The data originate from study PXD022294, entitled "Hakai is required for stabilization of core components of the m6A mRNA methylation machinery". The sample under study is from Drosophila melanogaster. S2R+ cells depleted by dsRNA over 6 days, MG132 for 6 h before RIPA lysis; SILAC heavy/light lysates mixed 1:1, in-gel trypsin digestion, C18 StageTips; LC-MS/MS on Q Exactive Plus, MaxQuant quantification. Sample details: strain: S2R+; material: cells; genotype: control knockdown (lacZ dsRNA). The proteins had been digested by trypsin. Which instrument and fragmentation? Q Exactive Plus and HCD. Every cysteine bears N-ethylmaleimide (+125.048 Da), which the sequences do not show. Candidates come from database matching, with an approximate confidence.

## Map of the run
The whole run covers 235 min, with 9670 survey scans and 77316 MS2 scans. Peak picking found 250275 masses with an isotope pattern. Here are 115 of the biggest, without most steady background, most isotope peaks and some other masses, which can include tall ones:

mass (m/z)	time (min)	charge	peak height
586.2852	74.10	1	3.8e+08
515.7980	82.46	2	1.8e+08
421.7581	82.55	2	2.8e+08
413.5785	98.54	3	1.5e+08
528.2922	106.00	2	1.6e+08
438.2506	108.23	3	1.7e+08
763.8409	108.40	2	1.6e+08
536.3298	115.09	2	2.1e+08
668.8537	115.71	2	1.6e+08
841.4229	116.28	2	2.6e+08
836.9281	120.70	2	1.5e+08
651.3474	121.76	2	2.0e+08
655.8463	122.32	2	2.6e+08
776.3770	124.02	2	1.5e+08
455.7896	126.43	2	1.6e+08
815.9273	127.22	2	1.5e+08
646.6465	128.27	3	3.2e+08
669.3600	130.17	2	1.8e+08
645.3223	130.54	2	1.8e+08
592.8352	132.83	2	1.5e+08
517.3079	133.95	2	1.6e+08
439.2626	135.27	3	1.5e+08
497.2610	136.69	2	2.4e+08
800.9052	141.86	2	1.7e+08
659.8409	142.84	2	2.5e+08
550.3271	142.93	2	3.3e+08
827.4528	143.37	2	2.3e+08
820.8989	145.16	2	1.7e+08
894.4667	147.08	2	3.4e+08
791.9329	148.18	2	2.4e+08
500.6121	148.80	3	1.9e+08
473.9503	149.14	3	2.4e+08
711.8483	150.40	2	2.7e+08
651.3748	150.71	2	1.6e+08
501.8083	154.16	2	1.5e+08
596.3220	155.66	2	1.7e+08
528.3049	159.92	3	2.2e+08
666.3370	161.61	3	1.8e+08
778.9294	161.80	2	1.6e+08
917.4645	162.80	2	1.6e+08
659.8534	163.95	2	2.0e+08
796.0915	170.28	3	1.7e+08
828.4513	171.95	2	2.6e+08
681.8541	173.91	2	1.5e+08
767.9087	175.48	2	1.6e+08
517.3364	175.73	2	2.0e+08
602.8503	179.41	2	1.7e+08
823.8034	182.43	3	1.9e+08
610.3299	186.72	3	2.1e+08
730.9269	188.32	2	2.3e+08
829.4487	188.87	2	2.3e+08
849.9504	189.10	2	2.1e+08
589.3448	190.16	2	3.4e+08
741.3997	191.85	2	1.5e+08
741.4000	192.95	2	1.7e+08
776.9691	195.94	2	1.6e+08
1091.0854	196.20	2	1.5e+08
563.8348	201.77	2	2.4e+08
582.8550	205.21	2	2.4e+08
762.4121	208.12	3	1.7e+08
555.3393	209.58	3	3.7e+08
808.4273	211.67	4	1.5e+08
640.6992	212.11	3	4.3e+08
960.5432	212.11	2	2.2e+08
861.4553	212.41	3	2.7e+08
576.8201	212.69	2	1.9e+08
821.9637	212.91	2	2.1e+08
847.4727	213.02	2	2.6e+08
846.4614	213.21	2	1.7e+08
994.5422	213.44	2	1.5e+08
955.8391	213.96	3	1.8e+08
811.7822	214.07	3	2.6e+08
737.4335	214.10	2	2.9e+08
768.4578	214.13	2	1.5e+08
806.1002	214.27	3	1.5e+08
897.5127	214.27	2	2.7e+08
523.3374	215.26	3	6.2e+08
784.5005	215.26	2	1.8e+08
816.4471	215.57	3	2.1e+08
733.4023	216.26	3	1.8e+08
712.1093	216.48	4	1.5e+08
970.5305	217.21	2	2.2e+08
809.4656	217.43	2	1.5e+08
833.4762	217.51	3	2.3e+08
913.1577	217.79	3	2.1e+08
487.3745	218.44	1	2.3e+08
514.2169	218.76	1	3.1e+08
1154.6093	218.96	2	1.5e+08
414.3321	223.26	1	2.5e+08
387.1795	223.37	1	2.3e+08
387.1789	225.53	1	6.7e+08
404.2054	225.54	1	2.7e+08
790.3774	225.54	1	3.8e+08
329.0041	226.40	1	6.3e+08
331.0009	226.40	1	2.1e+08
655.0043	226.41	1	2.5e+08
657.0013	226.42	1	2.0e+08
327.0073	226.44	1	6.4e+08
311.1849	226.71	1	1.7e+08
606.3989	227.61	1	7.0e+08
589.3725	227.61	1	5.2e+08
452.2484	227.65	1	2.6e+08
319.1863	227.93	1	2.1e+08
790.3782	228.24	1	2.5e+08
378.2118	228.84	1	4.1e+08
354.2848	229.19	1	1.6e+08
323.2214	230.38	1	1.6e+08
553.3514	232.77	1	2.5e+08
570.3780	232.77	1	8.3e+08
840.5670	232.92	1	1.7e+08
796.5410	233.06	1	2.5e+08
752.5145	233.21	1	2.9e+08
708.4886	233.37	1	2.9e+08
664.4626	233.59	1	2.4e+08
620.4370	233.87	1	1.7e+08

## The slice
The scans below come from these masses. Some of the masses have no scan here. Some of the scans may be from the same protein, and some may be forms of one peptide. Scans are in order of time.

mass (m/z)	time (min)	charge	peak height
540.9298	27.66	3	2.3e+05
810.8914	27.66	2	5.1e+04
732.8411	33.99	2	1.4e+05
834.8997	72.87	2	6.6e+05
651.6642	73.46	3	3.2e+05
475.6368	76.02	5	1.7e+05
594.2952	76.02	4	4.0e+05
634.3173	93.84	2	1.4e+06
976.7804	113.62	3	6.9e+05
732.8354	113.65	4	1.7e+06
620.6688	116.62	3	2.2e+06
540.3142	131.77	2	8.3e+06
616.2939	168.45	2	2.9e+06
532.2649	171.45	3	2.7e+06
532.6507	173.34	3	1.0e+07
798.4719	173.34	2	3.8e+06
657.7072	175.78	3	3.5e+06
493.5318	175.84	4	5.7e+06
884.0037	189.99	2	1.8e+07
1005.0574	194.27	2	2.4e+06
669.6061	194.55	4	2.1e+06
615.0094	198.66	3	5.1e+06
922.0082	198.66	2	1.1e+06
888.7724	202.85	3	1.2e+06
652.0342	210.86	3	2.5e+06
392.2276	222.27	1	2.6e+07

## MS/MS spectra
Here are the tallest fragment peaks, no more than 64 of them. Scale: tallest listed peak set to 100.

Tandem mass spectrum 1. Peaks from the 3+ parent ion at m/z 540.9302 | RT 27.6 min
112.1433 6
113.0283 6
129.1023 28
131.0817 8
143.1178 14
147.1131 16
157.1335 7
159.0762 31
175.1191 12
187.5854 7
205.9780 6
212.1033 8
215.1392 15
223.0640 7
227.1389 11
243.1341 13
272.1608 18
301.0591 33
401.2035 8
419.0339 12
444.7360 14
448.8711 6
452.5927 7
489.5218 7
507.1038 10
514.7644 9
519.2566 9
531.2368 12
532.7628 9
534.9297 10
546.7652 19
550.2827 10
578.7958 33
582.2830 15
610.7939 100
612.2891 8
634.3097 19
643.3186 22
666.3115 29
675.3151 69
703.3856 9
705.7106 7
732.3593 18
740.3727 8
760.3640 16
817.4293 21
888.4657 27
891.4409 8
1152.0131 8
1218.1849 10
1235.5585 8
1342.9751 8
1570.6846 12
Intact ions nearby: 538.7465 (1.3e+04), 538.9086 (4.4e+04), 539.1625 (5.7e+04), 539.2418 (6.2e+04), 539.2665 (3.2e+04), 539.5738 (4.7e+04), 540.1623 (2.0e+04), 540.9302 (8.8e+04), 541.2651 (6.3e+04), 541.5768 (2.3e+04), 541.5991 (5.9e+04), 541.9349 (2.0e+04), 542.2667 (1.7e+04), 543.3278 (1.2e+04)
Marked peaks:
y1 +R	175.1191
y6	703.3856
y8 +GG	817.4293
y9 +A	888.4657
y9++	444.7360
y11++ +GM[Oxidation]	546.7652
y12++ +A	582.2830
y13++ +G	610.7939
y14++ +E	675.3151
y16++ +GL	760.3640
b2 +TG	159.0762
b3 +L	272.1608
b4 +E	401.2035
y11-CH4SO++	514.7644
y12-CH4SO++	550.2827
y13-CH4SO++	578.7958
y14-CH4SO++	643.3186
y14-H2O++	666.3115
a2	131.0817
precursor-H2O+++	534.9297
internal LE-CO	215.1392
internal LE	243.1341
Sequence: TGLEGAGM[Oxidation]AGGSGQQKR
Estimated confidence: 99%

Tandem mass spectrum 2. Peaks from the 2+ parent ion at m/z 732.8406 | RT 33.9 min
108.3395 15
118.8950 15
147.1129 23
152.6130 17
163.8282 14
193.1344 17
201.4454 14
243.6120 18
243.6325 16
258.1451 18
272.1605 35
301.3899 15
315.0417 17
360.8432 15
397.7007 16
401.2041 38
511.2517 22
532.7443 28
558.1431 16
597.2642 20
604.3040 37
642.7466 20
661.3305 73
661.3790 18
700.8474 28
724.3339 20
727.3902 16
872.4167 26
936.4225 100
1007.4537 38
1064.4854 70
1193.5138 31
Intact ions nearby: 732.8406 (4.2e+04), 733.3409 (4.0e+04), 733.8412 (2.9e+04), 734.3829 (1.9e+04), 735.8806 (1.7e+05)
Compared with scan 1, the neutral mass is about 156.10 Da lighter. The peaks in common include scan 1's b3 and b4. Shifted by that mass, divided by the ion's charge: that scan's y8 to 661.3305 (y7 here), y13++ to 532.7443 (y12++ here), y14++ to 597.2642 (y13++ here).
Marked peaks:
y1 +K	147.1129
y6	604.3040
y7 +G	661.3305
y10 +GM[Oxidation]A	936.4225
y11 +A	1007.4537
y12 +G	1064.4854
y12++	532.7443
y13 +E	1193.5138
y13++	597.2642
b3 +TGL	272.1605
b4 +E	401.2041
y2-NH3	258.1451
y10-CH4SO	872.4167
b6-H2O	511.2517
precursor-CH4SO++	700.8474
precursor-NH3++	724.3339
Sequence: TGLEGAGM[Oxidation]AGGSGQQK
Estimated confidence: 90%

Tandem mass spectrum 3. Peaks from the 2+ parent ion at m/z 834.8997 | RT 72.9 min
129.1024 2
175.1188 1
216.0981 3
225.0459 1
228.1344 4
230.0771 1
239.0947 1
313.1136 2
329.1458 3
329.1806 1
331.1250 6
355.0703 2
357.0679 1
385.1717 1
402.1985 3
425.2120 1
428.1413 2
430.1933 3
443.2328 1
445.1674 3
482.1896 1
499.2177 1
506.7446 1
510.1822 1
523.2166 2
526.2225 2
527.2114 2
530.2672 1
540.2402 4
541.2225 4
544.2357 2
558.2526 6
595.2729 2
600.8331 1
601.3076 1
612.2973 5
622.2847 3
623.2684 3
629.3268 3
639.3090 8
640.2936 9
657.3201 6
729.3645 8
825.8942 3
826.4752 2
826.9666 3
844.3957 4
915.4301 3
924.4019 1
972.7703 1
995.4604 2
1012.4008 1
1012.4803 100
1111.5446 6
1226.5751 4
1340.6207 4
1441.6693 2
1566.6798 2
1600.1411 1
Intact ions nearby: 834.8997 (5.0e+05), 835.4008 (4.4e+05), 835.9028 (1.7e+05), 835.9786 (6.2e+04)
Marked peaks:
y1 +R	175.1188
y6	530.2672
y7 +A	601.3076
y9 +AG	729.3645
y10 +D	844.3957
y11 +A	915.4301
y12 +P	1012.4803
y12++	506.7446
y13 +V	1111.5446
y16 +TND	1441.6693
b2 +LN	228.1344
b3 +T	329.1806
b5 +ND	558.2526
b6 +V	657.3201
b13	1226.5751
b15 +GG	1340.6207
y12-NH3	995.4604
b4-H2O	425.2120
b5-H2O	540.2402
b5-NH3	541.2225
b6-H2O	639.3090
b6-NH3	640.2936
a6	629.3268
precursor-H2O++	825.8942
internal NT	216.0981
internal ND	230.0771
internal TND-H2O	313.1136
internal NDV	329.1458
internal TND	331.1250
internal TNDV	430.1933
internal NTND	445.1674
Sequence: LNTNDVPADAGASGGGPR
Estimated confidence: 99%

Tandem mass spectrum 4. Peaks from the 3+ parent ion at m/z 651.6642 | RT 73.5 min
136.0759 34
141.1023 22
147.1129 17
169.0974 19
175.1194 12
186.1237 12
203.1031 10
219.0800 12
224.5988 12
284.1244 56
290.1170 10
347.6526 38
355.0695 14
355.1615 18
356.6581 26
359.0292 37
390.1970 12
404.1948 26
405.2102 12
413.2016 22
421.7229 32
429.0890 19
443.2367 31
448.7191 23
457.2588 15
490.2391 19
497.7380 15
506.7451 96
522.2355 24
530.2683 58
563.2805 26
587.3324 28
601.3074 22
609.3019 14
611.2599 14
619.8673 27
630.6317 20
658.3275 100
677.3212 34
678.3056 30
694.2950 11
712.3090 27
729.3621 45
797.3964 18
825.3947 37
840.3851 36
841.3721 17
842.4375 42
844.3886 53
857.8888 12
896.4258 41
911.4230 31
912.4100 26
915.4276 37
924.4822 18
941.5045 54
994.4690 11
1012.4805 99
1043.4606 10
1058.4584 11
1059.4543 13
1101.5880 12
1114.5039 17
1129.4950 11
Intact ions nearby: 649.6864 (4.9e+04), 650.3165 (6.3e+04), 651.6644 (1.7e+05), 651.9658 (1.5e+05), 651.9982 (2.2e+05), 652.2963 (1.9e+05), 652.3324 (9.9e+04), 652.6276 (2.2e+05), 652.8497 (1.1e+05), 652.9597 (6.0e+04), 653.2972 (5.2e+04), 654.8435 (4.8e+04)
Compared with scan 3, this peptide measures about 284.19 Da heavier. Recurring here: that scan's y1, y6, y7, y9, y10, y11, y12 and y12++. Moved by the same mass: scan 3's b5 to 842.4375 (b8 here), b6 to 941.5045 (b9 here).
Marked peaks:
y1 +R	175.1194
y5	443.2367
y6 +S	530.2683
y7 +A	601.3074
y8 +G	658.3275
y9 +A	729.3621
y10 +D	844.3886
y11 +A	915.4276
y12 +P	1012.4805
y12++	506.7451
b8	842.4375
b8++	421.7229
b9 +V	941.5045
y12-H2O	994.4690
y12-H2O++	497.7380
b9-NH3	924.4822
internal PA-CO	141.1023
internal PA	169.0974
internal GK	186.1237
internal PAD	284.1244
internal PADA	355.1615
Sequence: VGKLNTNDVPADAGASGGGPR
Estimated confidence: 99%
Further peaks fit a co-eluting peptide: RSGM[Oxidation]YTIAM[Oxidation]AYNGTGSNK (3+), giving y1 147.1129, y4 405.2102, y6 563.2805, b5 611.2599, y7 677.3212, b6 712.3090, b7 825.3947, y8 840.3851, b8 896.4258, y9 911.4230, b9 1043.4606, y10 1058.4584, b10 1114.5039, y11 1129.4950

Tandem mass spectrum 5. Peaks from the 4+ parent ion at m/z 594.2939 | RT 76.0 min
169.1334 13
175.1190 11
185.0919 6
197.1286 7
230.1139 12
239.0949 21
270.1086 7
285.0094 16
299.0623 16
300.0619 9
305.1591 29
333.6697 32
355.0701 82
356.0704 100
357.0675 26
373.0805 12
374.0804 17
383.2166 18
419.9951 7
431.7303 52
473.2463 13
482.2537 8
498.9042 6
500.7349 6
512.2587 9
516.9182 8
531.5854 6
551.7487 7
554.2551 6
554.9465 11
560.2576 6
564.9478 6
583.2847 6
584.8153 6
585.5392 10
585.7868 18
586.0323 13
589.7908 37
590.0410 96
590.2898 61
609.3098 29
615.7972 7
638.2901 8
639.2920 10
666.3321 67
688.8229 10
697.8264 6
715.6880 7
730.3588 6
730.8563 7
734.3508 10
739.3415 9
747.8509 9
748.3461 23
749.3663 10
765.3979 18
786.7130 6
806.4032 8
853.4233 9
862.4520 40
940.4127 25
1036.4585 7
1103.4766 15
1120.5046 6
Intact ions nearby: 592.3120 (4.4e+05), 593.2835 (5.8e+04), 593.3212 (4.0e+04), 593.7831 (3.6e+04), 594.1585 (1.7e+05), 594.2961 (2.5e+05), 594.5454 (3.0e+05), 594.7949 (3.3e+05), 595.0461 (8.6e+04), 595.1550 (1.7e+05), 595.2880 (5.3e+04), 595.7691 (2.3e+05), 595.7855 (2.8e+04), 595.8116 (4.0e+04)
Marked peaks:
y1 +R	175.1190
y3 +HA	383.2166
y4 +E	512.2587
y5 +P	609.3098
y5++	305.1591
y6 +G	666.3321
y6++	333.6697
y7 +V	765.3979
y8 +P	862.4520
y8++	431.7303
y9++ +T	482.2537
y12+++ +YKY	473.2463
y18+++	715.6880
y19+++ +T	749.3663
b2 +QT	230.1139
b9	1120.5046
b5-NH3	554.2551
b8-NH3	940.4127
b9-NH3	1103.4766
b9-H2O++	551.7487
b10-H2O++	615.7972
b11-NH3++	697.8264
b12-H2O++	747.8509
b12-NH3++	748.3461
precursor-H2O++++	589.7908
precursor-NH3++++	590.0410
internal PV-CO	169.1334
internal PV	197.1286
precursor-NH3++++ iso1	590.2898
Sequence: QTNNIRDDYKYTPVGPEHAR
Estimated confidence: 99%

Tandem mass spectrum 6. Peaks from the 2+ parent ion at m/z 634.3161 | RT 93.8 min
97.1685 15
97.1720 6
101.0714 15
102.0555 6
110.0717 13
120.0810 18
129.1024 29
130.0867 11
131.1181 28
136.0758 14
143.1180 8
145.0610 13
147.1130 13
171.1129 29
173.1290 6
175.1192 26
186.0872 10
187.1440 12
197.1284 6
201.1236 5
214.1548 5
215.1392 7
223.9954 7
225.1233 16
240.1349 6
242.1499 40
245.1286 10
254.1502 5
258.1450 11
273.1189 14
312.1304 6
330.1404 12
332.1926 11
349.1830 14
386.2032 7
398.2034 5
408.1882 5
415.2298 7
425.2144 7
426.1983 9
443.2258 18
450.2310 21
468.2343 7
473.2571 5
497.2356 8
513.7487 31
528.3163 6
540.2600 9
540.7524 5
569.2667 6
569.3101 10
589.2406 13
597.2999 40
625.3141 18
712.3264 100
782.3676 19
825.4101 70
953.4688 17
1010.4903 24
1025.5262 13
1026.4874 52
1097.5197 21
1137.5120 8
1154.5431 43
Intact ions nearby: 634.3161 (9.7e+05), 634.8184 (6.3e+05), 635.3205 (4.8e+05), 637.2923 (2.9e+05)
Marked peaks:
y1 +R	175.1192
y3 +SS	349.1830
y4 +T	450.2310
y5 +F	597.2999
y6 +D	712.3264
y7 +I	825.4101
y8 +Q	953.4688
y9 +G	1010.4903
y10 +S	1097.5197
y11 +G	1154.5431
b2 +IG	171.1129
b3 +S	258.1450
b5 +GQ	443.2258
y8-H2O++	468.2343
y9-NH3++	497.2356
y10-H2O++	540.2600
y10-NH3++	540.7524
y11-NH3	1137.5120
y11-NH3++	569.2667
b3-H2O	240.1349
b5-H2O	425.2144
b5-NH3	426.1983
a2	143.1180
a5	415.2298
precursor-H2O++	625.3141
internal GS	145.0610
internal GQ	186.0872
internal QI-CO	214.1548
internal QI	242.1499
internal SGQ	273.1189
internal GSGQ	330.1404
internal SGQI	386.2032
imm Q	101.0714
imm F	120.0810
Sequence: IGSGQIDFTSSR
Estimated confidence: 99%

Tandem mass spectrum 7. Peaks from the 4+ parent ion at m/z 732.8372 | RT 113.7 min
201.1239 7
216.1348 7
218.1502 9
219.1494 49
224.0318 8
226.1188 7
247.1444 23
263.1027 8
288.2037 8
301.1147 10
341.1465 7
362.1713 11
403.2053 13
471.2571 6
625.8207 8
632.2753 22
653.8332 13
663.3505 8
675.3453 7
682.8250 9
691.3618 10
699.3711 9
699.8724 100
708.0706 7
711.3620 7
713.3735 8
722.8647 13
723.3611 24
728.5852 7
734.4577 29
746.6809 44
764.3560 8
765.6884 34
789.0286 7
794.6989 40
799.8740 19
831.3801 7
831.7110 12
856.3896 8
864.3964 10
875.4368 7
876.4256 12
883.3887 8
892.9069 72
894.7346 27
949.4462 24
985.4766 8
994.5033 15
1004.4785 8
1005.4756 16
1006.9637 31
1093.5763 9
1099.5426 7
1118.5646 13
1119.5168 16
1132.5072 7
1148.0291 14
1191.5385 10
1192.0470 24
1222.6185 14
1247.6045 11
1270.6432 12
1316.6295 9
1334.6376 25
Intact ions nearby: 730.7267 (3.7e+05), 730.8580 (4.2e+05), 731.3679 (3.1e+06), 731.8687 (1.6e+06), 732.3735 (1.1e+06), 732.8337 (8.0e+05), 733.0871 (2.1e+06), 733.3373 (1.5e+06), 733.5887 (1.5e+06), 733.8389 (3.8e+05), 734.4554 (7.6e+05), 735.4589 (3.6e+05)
Marked peaks:
y4	403.2053
y7 +GGD	632.2753
y13++	682.8250
y14++ +Y	764.3560
y15++ +A	799.8740
y16++ +E	864.3964
y17++ +G	892.9069
y18++ +L	949.4462
y19++ +D	1006.9637
y21++ +PQ	1119.5168
y21+++	746.6809
y22++ +G	1148.0291
y22+++	765.6884
y23++ +S	1191.5385
y23+++	794.6989
y25+++ +GQ	856.3896
y26+++ +D	894.7346
y27++++ +F	708.0706
b2 +VF	247.1444
b3 +D	362.1713
a2	219.1494
precursor-NH3++++	728.5852
internal PQ	226.1188
internal FD	263.1027
internal DGQ	301.1147
internal PQD	341.1465
y23++ iso1	1192.0470
Sequence: VFDGQSGPQDLGEAYRPLNHDGGDGGNR
Estimated confidence: 99%

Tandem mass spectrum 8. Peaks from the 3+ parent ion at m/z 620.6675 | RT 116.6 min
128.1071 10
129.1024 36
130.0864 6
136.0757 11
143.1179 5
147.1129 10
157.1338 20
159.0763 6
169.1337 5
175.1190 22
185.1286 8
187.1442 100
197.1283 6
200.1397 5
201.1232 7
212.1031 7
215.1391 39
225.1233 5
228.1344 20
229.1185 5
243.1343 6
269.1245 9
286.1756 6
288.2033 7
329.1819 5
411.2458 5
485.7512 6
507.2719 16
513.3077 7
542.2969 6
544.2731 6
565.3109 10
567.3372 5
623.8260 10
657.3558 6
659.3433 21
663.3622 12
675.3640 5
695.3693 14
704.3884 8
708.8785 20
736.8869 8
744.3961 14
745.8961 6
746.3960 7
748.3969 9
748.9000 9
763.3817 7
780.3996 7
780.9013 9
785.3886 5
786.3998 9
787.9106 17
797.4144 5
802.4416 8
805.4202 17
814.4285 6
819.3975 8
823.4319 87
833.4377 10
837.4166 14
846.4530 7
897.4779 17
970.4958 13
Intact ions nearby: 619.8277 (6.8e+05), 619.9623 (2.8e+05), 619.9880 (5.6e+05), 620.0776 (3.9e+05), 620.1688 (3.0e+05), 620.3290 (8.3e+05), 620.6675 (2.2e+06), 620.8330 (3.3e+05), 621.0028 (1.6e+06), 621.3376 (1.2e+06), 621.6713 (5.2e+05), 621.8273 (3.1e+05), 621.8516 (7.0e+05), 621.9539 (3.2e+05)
Marked peaks:
y1 +R	175.1190
y3 +VH	411.2458
y5 +GV	567.3372
y6 +H	704.3884
y7 +E	833.4377
y8 +H	970.4958
y8++	485.7512
y9++ +L	542.2969
y10++ +Y	623.8260
y11++ +A	659.3433
y12++ +V	708.8785
y13++ +A	744.3961
y14++ +S	787.9106
y15++ +A	823.4319
b2 +TI	215.1391
b3 +A	286.1756
y15-H2O++	814.4285
b2-H2O	197.1283
a2	187.1442
internal IA-CO	157.1338
internal AS	159.0763
internal IA	185.1286
internal ASAV	329.1819
imm Y	136.0757
Sequence: TIASAVAYLHEHGVVHR
Estimated confidence: 99%

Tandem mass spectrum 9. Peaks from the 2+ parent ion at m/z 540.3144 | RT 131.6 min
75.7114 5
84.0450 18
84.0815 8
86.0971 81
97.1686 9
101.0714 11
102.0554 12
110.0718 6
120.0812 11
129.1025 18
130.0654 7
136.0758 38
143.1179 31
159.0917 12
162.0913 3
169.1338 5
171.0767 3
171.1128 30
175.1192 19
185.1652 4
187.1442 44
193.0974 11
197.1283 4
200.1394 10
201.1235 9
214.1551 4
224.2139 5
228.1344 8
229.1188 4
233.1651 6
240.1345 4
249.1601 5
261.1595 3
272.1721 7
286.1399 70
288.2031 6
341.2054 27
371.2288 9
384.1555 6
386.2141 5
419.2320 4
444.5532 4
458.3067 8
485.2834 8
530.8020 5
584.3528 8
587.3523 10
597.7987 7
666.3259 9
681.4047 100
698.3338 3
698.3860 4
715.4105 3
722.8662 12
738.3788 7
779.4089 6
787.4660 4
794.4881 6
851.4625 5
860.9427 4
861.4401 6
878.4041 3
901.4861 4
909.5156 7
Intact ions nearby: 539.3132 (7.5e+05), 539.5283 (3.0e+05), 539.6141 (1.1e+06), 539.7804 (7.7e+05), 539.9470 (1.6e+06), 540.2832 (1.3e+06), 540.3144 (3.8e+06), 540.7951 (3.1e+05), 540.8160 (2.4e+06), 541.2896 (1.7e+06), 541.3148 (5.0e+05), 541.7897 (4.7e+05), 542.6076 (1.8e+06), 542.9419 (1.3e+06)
Marked peaks:
y1 +R	175.1192
y2 +P	272.1721
y3 +N	386.2141
y4 +V	485.2834
y5 +V	584.3528
y6 +P	681.4047
y6++	341.2054
y7 +L	794.4881
y8 +D	909.5156
b2 +GL	171.1128
b3 +D	286.1399
a2	143.1179
internal PV-CO	169.1338
internal PV	197.1283
internal LD-CO	201.1235
internal LD	229.1188
imm L/I	86.0971
Sequence: GLDLPVVNPR
Estimated confidence: 99%
Further peaks fit a co-eluting peptide: ESEEKLWQEGILR (3+), giving y2 288.2031, y4 458.3067, y5 587.3523, y6 715.4105, y7 901.4861

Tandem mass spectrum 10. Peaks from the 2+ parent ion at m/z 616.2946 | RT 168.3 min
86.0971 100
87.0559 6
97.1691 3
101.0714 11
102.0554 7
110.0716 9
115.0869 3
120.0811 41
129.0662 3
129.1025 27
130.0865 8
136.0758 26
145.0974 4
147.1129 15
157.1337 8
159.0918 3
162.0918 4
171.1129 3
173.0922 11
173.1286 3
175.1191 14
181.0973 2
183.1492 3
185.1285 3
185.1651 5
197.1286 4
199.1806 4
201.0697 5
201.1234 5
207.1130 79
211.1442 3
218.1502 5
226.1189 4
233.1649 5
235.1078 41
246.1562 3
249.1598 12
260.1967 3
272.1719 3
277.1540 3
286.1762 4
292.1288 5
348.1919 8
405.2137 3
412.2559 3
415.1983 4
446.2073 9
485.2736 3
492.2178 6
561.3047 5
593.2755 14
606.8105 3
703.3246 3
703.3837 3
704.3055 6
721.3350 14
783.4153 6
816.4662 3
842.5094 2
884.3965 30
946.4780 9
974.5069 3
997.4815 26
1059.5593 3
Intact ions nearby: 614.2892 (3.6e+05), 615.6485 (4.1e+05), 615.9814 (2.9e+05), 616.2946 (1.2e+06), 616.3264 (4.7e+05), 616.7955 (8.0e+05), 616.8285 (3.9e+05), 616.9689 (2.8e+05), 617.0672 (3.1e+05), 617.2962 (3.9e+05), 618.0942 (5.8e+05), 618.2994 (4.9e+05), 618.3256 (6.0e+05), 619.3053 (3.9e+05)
Marked peaks:
y1 +K	147.1129
y2 +A	218.1502
y3 +C	446.2073
y4 +F	593.2755
y5 +Q	721.3350
y6 +Y	884.3965
y7 +L	997.4815
b2 +SF	235.1078
b3 +L	348.1919
y1-H2O	129.1025
y1-NH3	130.0865
y2-NH3	201.1234
y5-NH3	704.3055
a2	207.1130
internal LY-CO	249.1598
internal LY	277.1540
internal YQ	292.1288
internal LYQ	405.2137
imm L/I	86.0971
imm Q	101.0714
imm F	120.0811
imm Y	136.0758
Sequence: SFLYQFCAK
Estimated confidence: 99%

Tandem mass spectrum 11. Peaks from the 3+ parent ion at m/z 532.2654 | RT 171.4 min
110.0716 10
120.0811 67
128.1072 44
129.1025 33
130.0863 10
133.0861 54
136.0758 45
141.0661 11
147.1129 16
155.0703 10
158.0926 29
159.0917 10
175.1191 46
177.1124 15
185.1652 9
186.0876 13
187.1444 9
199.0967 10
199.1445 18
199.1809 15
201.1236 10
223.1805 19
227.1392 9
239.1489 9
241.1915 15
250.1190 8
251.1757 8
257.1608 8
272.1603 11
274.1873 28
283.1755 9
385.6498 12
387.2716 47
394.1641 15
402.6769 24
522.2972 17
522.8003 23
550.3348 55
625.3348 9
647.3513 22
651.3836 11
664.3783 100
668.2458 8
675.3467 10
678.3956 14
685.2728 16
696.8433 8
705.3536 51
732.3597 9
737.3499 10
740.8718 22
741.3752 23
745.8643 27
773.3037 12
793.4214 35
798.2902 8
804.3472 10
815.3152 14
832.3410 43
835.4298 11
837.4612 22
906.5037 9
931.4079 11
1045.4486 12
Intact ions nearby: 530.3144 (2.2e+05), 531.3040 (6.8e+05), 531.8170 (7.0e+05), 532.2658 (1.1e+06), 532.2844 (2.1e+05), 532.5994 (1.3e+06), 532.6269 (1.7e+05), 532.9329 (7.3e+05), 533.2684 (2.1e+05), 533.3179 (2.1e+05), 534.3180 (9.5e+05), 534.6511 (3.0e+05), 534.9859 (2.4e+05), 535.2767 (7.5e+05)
Marked peaks:
y1 +R	175.1191
y2 +V	274.1873
y3 +L	387.2716
y4 +Y	550.3348
y5 +N	664.3783
y10++	705.3536
y11++ +A	740.8718
b2 +NA	186.0876
b5 +CRD	685.2728
b6 +F	832.3410
b7 +V	931.4079
b8 +N	1045.4486
y2-NH3	257.1608
y5-NH3	647.3513
y10-NH3++	696.8433
y11-NH3++	732.3597
b5-NH3	668.2458
b6-NH3	815.3152
a2	158.0926
a6	804.3472
imm F	120.0811
imm Y	136.0758
y11++ iso1	741.3752
Sequence: NACRDFVNYLVR
Estimated confidence: 99%

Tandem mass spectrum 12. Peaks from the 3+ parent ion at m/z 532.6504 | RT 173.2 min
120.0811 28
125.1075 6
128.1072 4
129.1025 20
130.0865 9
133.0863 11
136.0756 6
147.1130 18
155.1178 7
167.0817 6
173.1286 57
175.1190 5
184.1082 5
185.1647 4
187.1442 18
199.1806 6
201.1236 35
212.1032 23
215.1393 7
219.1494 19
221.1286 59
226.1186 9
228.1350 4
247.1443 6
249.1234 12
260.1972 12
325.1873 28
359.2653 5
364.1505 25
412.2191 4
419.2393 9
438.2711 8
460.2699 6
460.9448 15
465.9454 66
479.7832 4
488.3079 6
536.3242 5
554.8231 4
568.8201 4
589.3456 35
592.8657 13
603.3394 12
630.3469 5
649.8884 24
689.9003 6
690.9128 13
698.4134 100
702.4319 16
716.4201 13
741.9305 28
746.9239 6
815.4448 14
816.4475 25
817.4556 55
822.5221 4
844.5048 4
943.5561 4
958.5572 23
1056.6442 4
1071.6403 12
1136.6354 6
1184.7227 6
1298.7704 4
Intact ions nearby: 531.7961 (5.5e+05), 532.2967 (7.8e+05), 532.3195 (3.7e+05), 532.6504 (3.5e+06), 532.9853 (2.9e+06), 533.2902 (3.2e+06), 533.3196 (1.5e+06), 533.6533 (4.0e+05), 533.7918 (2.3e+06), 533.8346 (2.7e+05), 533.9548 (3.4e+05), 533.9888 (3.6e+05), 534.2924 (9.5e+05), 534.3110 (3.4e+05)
Marked peaks:
y1 +K	147.1130
y2 +I	260.1972
y3 +V	359.2653
y4 +E	488.3079
y5 +D	603.3394
y6 +I	716.4201
y8 +NK	958.5572
y8++	479.7832
y9 +I	1071.6403
y9++	536.3242
y10 +L	1184.7227
y10++	592.8657
y11 +N	1298.7704
y11++	649.8884
y12++ +P	698.4134
y12+++	465.9454
y13++ +S	741.9305
b2 +LS	201.1236
b4 +PN	412.2191
b10++	554.8231
y1-H2O	129.1025
y1-NH3	130.0865
y12-NH3++	689.9003
a2	173.1286
internal PNL	325.1873
internal PNLI	438.2711
Sequence: LSPNLINKIDEVIK
Estimated confidence: 99%
Further peaks fit a co-eluting peptide: TFDIGIFPR (2+), giving y1 175.1190, b2 249.1234, b3 364.1505, y3 419.2393, y5 589.3456, y6 702.4319, y7 817.4556

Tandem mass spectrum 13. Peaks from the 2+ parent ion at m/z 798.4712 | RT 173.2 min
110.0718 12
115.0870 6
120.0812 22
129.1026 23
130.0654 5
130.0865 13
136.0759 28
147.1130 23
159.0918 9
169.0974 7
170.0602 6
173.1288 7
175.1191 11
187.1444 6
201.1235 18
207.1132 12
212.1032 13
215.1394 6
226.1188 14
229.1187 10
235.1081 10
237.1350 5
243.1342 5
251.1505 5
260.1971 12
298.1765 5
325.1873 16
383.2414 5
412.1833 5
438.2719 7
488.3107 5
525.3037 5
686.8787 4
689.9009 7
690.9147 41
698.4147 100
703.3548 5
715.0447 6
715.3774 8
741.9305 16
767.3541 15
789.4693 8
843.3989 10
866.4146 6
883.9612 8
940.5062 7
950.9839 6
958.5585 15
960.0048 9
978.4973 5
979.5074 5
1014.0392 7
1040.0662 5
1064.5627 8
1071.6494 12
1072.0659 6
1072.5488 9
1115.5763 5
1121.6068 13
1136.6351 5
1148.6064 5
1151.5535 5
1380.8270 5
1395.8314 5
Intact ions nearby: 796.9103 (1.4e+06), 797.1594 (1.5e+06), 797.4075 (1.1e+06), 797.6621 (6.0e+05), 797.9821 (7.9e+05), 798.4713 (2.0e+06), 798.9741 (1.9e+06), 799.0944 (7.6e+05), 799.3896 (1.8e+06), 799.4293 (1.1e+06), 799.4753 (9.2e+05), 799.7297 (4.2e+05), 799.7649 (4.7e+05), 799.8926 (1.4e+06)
Same neutral mass as scan 12, at another charge and at about the same time. Shared peaks include that scan's b2, y1, y2, y4, y8, y9, y12++ and y13++.
Marked peaks:
y1 +K	147.1130
y2 +I	260.1971
y4 +EV	488.3107
y8	958.5585
y9 +I	1071.6494
y12 +PNL	1395.8314
y12++	698.4147
y13++ +S	741.9305
b2 +LS	201.1235
b3 +P	298.1765
b5 +NL	525.3037
y1-H2O	129.1026
y1-NH3	130.0865
y12-NH3++	689.9009
a2	173.1288
precursor-H2O++	789.4693
internal PNL	325.1873
internal PNLI	438.2719
Sequence: LSPNLINKIDEVIK
Estimated confidence: 99%

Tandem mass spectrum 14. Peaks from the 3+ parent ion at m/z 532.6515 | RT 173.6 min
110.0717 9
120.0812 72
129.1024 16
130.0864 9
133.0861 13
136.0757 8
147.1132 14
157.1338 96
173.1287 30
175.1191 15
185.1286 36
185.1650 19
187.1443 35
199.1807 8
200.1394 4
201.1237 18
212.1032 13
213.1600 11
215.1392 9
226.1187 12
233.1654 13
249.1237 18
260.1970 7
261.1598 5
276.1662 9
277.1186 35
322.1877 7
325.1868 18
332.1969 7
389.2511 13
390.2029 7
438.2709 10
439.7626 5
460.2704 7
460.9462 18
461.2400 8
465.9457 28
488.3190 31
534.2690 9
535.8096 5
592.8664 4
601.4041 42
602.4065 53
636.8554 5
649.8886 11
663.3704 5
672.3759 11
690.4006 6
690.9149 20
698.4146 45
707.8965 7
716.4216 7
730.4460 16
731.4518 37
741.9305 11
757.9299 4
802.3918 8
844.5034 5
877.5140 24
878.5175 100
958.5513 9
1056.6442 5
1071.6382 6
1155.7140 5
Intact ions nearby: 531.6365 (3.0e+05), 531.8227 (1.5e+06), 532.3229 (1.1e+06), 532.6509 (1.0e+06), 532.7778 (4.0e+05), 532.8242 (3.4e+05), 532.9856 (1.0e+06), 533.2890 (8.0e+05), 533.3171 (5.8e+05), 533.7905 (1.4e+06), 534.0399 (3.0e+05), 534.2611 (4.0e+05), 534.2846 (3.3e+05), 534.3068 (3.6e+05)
Same precursor as scan 12 and at about the same time. Recurring here: that scan's y6, y8, y9, y10++, y11++, y12++, y12+++ and y13++.
Marked peaks:
y1 +K	147.1132
y2 +I	260.1970
y6	716.4216
y8 +NK	958.5513
y9 +I	1071.6382
y10++ +L	592.8664
y11++ +N	649.8886
y12++ +P	698.4146
y12+++	465.9457
y13++ +S	741.9305
b2 +LS	201.1237
y1-H2O	129.1024
y1-NH3	130.0864
a2	173.1287
Sequence: LSPNLINKIDEVIK
Estimated confidence: 99%
Further peaks fit a co-eluting peptide: AIFEIVLTR (2+), giving y1 175.1191, b2 185.1286, y2 276.1662, b3 332.1969, y3 389.2511, b4 461.2400, y4 488.3190, y5 601.4041, y6 730.4460, y7 877.5140

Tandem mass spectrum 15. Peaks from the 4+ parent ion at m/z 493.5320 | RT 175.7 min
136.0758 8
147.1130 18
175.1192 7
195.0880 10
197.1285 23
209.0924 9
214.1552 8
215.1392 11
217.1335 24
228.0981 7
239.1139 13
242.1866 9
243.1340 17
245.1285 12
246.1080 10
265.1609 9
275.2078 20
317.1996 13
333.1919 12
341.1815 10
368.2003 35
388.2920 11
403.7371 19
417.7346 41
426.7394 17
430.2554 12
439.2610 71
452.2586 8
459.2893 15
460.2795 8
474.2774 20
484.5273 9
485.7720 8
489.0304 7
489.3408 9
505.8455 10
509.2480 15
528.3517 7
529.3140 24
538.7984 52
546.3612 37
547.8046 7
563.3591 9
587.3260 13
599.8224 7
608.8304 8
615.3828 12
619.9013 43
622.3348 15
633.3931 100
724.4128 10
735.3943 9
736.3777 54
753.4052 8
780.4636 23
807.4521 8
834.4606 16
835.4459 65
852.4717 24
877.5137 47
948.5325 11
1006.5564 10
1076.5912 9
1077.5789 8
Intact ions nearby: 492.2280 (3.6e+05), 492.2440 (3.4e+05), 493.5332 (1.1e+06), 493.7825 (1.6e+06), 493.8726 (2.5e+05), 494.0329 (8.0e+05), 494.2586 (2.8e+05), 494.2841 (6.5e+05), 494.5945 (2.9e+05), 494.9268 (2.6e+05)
Marked peaks:
y1 +K	147.1130
y2 +K	275.2078
y3 +L	388.2920
y4 +T	489.3408
y5 +G	546.3612
y6 +S	633.3931
y6++	317.1996
y7 +F	780.4636
y8 +P	877.5137
y8++	439.2610
y9 +E	1006.5564
b6	753.4052
b7 +V	852.4717
b7++	426.7394
b9++ +IE	547.8046
y5-H2O	528.3517
y6-H2O	615.3828
y8-H2O++	430.2554
b4-NH3	509.2480
b5-NH3	622.3348
b6-H2O	735.3943
b6-NH3	736.3777
b6-H2O++	368.2003
b7-H2O	834.4606
b7-NH3	835.4459
b7-H2O++	417.7346
b8-NH3	948.5325
b8-H2O++	474.2774
b9-H2O	1076.5912
b9-NH3	1077.5789
b9-H2O++	538.7984
b10-H2O++	587.3260
a2	214.1552
precursor-H2O++++	489.0304
internal TL-H2O	197.1285
internal TL	215.1392
internal PF-CO	217.1335
internal SGT-H2O	228.0981
internal LK	242.1866
internal IE	243.1340
internal PF	245.1285
internal SGT	246.1080
Sequence: QLFHLNVIEPFSGTLKK
Estimated confidence: 99%

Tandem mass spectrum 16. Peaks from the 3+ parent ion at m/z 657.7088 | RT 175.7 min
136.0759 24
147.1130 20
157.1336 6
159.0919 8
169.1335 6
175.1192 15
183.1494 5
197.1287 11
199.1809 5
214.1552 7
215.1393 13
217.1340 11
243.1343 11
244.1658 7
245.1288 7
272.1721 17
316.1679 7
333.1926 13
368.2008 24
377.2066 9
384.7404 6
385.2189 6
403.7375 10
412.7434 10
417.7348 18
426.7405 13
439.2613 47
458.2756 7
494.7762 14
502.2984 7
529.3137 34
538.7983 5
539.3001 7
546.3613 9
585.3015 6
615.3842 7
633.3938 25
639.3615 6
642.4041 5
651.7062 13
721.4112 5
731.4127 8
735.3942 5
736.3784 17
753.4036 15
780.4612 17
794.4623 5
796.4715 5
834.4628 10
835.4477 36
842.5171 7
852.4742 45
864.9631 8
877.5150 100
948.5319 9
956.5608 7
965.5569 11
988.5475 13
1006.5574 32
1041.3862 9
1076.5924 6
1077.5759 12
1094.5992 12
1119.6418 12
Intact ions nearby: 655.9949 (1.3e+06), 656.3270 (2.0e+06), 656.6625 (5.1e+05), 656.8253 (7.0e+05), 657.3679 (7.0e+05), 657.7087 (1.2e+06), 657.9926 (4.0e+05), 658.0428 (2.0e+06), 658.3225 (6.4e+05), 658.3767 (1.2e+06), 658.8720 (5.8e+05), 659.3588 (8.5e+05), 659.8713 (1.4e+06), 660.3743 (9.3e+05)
The same neutral mass as scan 15, at another charge and at about the same time. Recurring here: scan 15's b7++, y1, y5, y6, y7, y8, y8++ and y9.
Marked peaks:
y1 +K	147.1130
y5	546.3613
y6 +S	633.3938
y7 +F	780.4612
y8 +P	877.5150
y8++	439.2613
y9 +E	1006.5574
y10 +I	1119.6418
b5	639.3615
b6 +N	753.4036
b6++	377.2066
b7 +V	852.4742
b7++	426.7405
b8 +I	965.5569
b9 +E	1094.5992
y6-H2O	615.3842
y9-H2O	988.5475
y9-H2O++	494.7762
b6-H2O	735.3942
b6-NH3	736.3784
b6-H2O++	368.2008
b7-H2O	834.4628
b7-NH3	835.4477
b7-H2O++	417.7348
b8-NH3	948.5319
b9-H2O	1076.5924
b9-NH3	1077.5759
b9-H2O++	538.7983
a2	214.1552
precursor-H2O+++	651.7062
internal TL-H2O	197.1287
internal TL	215.1393
internal PF-CO	217.1340
internal IE	243.1343
internal PF	245.1288
b9-H2O++ iso1	539.3001
Sequence: QLFHLNVIEPFSGTLKK
Estimated confidence: 99%

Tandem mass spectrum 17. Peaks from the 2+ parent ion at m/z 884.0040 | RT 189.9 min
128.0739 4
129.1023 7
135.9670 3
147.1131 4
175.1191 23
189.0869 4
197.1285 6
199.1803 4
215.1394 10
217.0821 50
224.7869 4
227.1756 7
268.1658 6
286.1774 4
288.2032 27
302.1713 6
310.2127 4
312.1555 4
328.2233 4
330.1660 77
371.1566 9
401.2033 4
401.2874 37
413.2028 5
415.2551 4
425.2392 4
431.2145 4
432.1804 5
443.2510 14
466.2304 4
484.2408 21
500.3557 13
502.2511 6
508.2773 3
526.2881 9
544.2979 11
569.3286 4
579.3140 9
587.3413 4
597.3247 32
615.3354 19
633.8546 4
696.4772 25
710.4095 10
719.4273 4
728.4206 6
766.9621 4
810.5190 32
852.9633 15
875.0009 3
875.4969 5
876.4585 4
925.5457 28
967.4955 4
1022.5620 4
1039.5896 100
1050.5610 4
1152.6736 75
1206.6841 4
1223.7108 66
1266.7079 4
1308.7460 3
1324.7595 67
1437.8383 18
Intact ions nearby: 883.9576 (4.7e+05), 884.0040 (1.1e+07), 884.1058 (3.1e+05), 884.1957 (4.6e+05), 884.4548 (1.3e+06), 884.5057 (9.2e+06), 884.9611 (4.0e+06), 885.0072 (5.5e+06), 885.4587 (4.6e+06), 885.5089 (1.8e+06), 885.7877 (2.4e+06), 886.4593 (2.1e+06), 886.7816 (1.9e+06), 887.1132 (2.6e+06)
Marked peaks:
y1 +R	175.1191
y2 +I	288.2032
y3 +I	401.2874
y4 +V	500.3557
y6 +PV	696.4772
y7 +N	810.5190
y8 +D	925.5457
y9 +N	1039.5896
y10 +I	1152.6736
y11 +A	1223.7108
y12 +T	1324.7595
y13 +L	1437.8383
y13++	719.4273
b2 +SE	217.0821
b3 +I	330.1660
b4 +L	443.2510
b5 +T	544.2979
b6 +A	615.3354
b7 +I	728.4206
y9-NH3	1022.5620
y11-NH3	1206.6841
y14-H2O++	766.9621
b3-H2O	312.1555
b4-H2O	425.2392
b5-H2O	526.2881
b6-H2O	597.3247
b7-H2O	710.4095
a2	189.0869
a3	302.1713
a4	415.2551
a6	587.3413
precursor-H2O++	875.0009
precursor-NH3++	875.4969
internal PV	197.1285
internal IL-CO	199.1803
internal LT	215.1394
internal IL	227.1756
internal LTA-H2O	268.1658
internal LTA	286.1774
internal ILT-H2O	310.2127
internal ILT	328.2233
Sequence: SEILTAINDNPVVIIR
Estimated confidence: 99%

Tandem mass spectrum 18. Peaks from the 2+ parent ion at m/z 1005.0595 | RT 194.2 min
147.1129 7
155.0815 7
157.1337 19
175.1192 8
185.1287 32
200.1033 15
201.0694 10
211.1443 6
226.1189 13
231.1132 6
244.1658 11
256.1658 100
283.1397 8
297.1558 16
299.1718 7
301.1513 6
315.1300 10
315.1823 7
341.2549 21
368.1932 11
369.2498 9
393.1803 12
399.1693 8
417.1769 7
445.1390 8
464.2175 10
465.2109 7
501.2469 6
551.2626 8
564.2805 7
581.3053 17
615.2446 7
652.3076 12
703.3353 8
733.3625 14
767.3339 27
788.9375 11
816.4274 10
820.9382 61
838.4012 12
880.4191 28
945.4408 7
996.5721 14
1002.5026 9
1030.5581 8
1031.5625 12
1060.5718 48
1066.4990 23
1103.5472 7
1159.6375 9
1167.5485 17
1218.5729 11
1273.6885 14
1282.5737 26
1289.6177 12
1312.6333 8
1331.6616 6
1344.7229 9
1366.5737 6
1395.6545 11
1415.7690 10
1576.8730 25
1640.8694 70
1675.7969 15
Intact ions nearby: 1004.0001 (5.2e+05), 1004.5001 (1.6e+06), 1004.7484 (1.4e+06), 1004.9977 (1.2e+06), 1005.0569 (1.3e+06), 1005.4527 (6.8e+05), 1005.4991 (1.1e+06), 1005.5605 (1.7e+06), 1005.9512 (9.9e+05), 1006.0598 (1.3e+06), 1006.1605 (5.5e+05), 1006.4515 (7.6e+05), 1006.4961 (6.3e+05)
Marked peaks:
y1 +K	147.1129
y10	1060.5718
y11 +V	1159.6375
y12 +N	1273.6885
y13 +A	1344.7229
y14 +A	1415.7690
y16 +PQ	1640.8694
y16++	820.9382
b2 +AI	185.1287
b3 +A	256.1658
b4 +I	369.2498
y10-CH4SO	996.5721
y16-CH4SO	1576.8730
y16-CH4SO++	788.9375
a2	157.1337
a4	341.2549
internal PQA	297.1558
internal PQAA	368.1932
internal PQAANV	581.3053
Sequence: AIAIPQAANVGPVELSM[Oxidation]LAK
Estimated confidence: 90%
Further peaks fit a co-eluting peptide: VACDTLDTWIDTTAM[Oxidation]GR (2+), giving y1 175.1192, b3 399.1693, y5 551.2626, b5 615.2446, y6 652.3076, y7 767.3339, y8 880.4191, y9 1066.4990, y10 1167.5485, y11 1282.5737, y12 1395.6545

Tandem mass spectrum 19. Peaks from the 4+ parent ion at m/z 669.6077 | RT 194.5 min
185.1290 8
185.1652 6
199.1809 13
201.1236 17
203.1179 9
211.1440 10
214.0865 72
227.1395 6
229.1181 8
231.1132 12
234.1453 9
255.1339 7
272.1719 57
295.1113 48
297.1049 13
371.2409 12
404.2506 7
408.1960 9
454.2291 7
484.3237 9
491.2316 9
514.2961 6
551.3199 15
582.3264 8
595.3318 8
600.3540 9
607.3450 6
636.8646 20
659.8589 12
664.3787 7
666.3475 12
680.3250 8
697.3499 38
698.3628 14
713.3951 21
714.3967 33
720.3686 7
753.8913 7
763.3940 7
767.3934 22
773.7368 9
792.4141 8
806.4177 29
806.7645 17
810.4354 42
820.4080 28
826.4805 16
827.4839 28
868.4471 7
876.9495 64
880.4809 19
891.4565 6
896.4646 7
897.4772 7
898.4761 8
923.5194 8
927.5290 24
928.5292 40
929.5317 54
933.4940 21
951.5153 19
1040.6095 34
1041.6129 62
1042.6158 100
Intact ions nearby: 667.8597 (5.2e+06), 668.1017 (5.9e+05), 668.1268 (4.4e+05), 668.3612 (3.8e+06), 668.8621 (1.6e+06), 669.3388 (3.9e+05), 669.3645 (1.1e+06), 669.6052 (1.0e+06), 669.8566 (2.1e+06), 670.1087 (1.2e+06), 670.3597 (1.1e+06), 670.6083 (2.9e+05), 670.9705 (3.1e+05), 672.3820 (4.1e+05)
Marked peaks:
y2 +SK	234.1453
y4 +GL	404.2506
y5 +F	551.3199
y6 +D	666.3475
y7 +T	767.3934
y8 +L	880.4809
y9 +A	951.5153
y15++	820.4080
y16++ +L	876.9495
y17++ +L	933.4940
y21+++	773.7368
b2 +DL	229.1181
b6	697.3499
b7 +I	810.4354
b8 +L	923.5194
b14++	806.4177
b16++ +IA	898.4761
y14-H2O++	753.8913
b6-NH3	680.3250
a2	201.1236
internal PENI	454.2291
Sequence: DLKPENILLDEHGHIALTDFGLSK
Estimated confidence: 99%

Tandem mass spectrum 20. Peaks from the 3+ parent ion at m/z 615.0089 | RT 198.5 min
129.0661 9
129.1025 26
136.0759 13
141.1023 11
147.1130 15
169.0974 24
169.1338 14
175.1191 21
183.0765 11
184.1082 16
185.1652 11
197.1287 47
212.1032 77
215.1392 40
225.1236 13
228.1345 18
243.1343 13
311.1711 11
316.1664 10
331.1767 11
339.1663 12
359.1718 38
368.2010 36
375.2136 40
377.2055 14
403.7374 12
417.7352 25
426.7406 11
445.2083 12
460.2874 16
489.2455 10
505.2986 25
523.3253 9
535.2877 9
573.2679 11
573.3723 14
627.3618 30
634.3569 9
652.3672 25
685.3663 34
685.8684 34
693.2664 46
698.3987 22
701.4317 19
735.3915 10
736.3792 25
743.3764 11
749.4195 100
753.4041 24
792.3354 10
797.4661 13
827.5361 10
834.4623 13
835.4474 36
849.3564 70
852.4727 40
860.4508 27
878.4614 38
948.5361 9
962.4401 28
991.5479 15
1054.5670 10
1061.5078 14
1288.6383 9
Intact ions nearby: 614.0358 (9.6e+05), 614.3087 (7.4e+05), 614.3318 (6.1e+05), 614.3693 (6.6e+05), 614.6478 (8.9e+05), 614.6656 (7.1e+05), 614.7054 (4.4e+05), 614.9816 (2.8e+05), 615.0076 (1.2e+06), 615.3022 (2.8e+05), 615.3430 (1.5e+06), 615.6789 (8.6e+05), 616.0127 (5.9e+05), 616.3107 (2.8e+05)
Relative to scan 15, this peptide measures about 128.09 Da lighter. Recurring here: that scan's b6, b7, b7++ and y1. Shifted by that mass, divided by the ion's charge: that scan's y6 to 505.2986 (y5 here), y7 to 652.3672 (y6 here), y8 to 749.4195 (y7 here), y8++ to 375.2136 (y7++ here), y9 to 878.4614 (y8 here).
Marked peaks:
y1 +K	147.1130
y5	505.2986
y6 +F	652.3672
y7 +P	749.4195
y7++	375.2136
y8 +E	878.4614
y9 +I	991.5479
b6	753.4041
b6++	377.2055
b7 +V	852.4727
b7++	426.7406
y1-H2O	129.1025
y6-H2O	634.3569
y8-H2O	860.4508
b2-NH3	225.1236
b6-H2O	735.3915
b6-NH3	736.3792
b6-H2O++	368.2010
b7-H2O	834.4623
b7-NH3	835.4474
b7-H2O++	417.7352
b8-NH3	948.5361
Sequence: QLFHLNVIEPFSGTLK
Estimated confidence: 90%

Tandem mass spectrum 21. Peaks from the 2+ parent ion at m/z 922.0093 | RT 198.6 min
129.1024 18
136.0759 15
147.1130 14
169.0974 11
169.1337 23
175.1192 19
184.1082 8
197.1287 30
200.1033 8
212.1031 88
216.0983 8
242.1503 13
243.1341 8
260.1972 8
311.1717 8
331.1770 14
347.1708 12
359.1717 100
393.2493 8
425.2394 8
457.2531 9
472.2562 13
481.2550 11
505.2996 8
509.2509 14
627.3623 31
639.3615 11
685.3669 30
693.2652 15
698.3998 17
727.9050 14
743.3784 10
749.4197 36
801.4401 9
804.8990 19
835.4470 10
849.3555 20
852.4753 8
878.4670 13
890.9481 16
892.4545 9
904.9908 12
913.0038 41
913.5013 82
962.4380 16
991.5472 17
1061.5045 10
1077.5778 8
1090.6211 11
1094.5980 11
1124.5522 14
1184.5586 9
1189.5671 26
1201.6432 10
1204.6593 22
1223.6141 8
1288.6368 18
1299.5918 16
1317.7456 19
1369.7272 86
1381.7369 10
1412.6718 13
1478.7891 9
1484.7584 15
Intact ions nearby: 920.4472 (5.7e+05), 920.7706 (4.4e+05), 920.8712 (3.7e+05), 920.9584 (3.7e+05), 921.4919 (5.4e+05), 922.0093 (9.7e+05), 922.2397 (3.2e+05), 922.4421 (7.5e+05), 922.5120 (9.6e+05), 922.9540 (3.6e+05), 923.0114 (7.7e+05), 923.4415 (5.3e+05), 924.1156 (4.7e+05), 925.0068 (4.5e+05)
Same neutral mass as scan 20, at another charge and at about the same time. The peaks in common include that scan's b7, y1, y5, y7, y8 and y9.
Marked peaks:
y1 +K	147.1130
y2 +L	260.1972
y5 +SGT	505.2996
y7 +PF	749.4197
y8 +E	878.4670
y9 +I	991.5472
y10 +V	1090.6211
y11 +N	1204.6593
y12 +L	1317.7456
y13++ +H	727.9050
y14++ +F	801.4401
b2 +QL	242.1503
b5 +FHL	639.3615
b7 +NV	852.4753
b9 +IE	1094.5980
y1-H2O	129.1024
b4-NH3	509.2509
b7-NH3	835.4470
b9-NH3	1077.5778
precursor-H2O++	913.0038
precursor-NH3++	913.5013
Sequence: QLFHLNVIEPFSGTLK
Estimated confidence: 99%

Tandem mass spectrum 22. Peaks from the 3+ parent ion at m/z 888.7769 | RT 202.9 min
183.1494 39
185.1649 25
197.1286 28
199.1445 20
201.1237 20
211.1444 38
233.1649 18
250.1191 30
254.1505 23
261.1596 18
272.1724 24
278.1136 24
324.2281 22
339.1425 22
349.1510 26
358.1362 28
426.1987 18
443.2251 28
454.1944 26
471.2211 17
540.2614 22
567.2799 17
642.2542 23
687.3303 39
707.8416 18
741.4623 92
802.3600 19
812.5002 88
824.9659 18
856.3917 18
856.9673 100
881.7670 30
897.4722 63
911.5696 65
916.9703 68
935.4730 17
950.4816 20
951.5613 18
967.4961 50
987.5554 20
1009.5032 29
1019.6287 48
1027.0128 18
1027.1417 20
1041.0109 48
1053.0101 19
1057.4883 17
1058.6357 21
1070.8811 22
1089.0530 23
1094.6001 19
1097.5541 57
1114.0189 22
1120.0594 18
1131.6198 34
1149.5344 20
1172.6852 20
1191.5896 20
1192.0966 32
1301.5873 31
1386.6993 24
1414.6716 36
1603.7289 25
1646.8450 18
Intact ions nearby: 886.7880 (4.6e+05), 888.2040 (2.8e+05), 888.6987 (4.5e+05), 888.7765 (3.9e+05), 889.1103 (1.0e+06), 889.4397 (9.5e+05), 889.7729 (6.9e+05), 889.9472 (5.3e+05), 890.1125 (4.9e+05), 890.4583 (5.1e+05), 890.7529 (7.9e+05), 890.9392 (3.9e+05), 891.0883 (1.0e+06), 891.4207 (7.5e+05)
Marked peaks:
y6	741.4623
y7 +A	812.5002
y8 +V	911.5696
y9 +F	1058.6357
y10 +N	1172.6852
y15++	916.9703
y16++ +T	967.4961
y17++ +M[Oxidation]	1041.0109
y18++ +L	1097.5541
b4	358.1362
b5 +L	471.2211
y18-NH3++	1089.0530
b5-NH3	454.1944
b6-NH3	567.2799
a5	443.2251
Sequence: ADNGLLM[Oxidation]TPCYTANFVAPEVLKR
Estimated confidence: 90%

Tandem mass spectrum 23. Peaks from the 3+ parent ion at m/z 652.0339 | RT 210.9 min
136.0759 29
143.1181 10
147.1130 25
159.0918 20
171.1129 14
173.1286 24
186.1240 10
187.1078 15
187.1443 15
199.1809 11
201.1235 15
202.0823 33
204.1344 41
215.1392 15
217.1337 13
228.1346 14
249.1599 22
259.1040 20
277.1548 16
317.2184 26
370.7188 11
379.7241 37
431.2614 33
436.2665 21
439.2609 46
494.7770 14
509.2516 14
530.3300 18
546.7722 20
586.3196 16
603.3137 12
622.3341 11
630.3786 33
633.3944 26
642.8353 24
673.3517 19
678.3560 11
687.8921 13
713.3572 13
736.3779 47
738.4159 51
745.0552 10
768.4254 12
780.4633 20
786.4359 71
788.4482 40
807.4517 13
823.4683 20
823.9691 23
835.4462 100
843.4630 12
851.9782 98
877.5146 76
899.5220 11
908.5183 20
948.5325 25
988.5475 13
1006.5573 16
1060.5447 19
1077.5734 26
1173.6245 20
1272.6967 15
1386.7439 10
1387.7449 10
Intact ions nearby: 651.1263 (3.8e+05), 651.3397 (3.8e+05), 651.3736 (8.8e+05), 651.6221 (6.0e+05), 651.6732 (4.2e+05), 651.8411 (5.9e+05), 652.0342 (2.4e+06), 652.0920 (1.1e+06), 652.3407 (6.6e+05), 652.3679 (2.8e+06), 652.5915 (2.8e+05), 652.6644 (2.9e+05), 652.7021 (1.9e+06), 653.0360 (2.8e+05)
Against scan 15, this peptide measures about 17.02 Da lighter. The peaks in common include scan 15's y1, y6, y7, y8, y8++ and y9. Moved by the same mass: scan 15's b6 to 736.3779, b7 to 835.4462.
Marked peaks:
y1 +K	147.1130
y6	633.3944
y7 +F	780.4633
y8 +P	877.5146
y8++	439.2609
y9 +E	1006.5573
b4	509.2516
b5 +L	622.3341
b6 +N	736.3779
b7 +V	835.4462
b8 +I	948.5325
b9 +E	1077.5734
y9-H2O	988.5475
y9-H2O++	494.7770
b9-NH3	1060.5447
a7	807.4517
internal PFSGTL	603.3137
Sequence: [Gln->pyro-Glu]-QLFHLNVIEPFSGTLKK
Estimated confidence: 99%

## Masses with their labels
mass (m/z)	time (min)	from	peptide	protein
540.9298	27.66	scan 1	TGLEGAGM[Oxidation]AGGSGQQKR	mle
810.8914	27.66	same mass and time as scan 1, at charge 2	TGLEGAGM[Oxidation]AGGSGQQKR	mle
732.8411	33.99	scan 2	TGLEGAGM[Oxidation]AGGSGQQK	mle
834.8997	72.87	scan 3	LNTNDVPADAGASGGGPR	mle
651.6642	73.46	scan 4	VGKLNTNDVPADAGASGGGPR	mle
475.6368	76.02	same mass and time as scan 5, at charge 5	QTNNIRDDYKYTPVGPEHAR	mle
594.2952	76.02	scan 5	QTNNIRDDYKYTPVGPEHAR	mle
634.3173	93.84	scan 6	IGSGQIDFTSSR	S6kII
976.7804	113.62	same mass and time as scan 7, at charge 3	VFDGQSGPQDLGEAYRPLNHDGGDGGNR	mle
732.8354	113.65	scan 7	VFDGQSGPQDLGEAYRPLNHDGGDGGNR	mle
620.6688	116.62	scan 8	TIASAVAYLHEHGVVHR	S6kII
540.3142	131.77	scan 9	GLDLPVVNPR	mle
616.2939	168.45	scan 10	SFLYQFCAK	mle
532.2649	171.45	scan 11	NACRDFVNYLVR	mle
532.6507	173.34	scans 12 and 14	LSPNLINKIDEVIK	mle
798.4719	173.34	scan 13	LSPNLINKIDEVIK	mle
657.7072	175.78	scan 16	QLFHLNVIEPFSGTLKK	mle
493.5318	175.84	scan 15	QLFHLNVIEPFSGTLKK	mle
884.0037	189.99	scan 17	SEILTAINDNPVVIIR	mle
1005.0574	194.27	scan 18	AIAIPQAANVGPVELSM[Oxidation]LAK	S6kII
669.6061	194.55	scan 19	DLKPENILLDEHGHIALTDFGLSK	S6kII
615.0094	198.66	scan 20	QLFHLNVIEPFSGTLK	mle
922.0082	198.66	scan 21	QLFHLNVIEPFSGTLK	mle
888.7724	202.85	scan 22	ADNGLLM[Oxidation]TPCYTANFVAPEVLKR	S6kII
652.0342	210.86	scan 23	[Gln->pyro-Glu]-QLFHLNVIEPFSGTLKK	mle
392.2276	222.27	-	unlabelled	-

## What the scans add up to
- Scans 1, 2, 3, 4, 5, 7, 9, 10, 11, 12, 13, 14, 15, 16, 17, 20, 21 and 23: 13 peptides of Dosage compensation regulator mle (mle, P24785). These scans cover residues 5-13, 59-136, 179-198, 238-254, 267-290 and 391-406 of its 1293 residues.
- Scans 6, 8, 18, 19 and 22: 5 peptides of non-specific serine/threonine protein kinase (S6kII, Q9VR61). These scans cover residues 324-347, 677-693, 725-747, 788-799 and 881-900 of its 911 residues.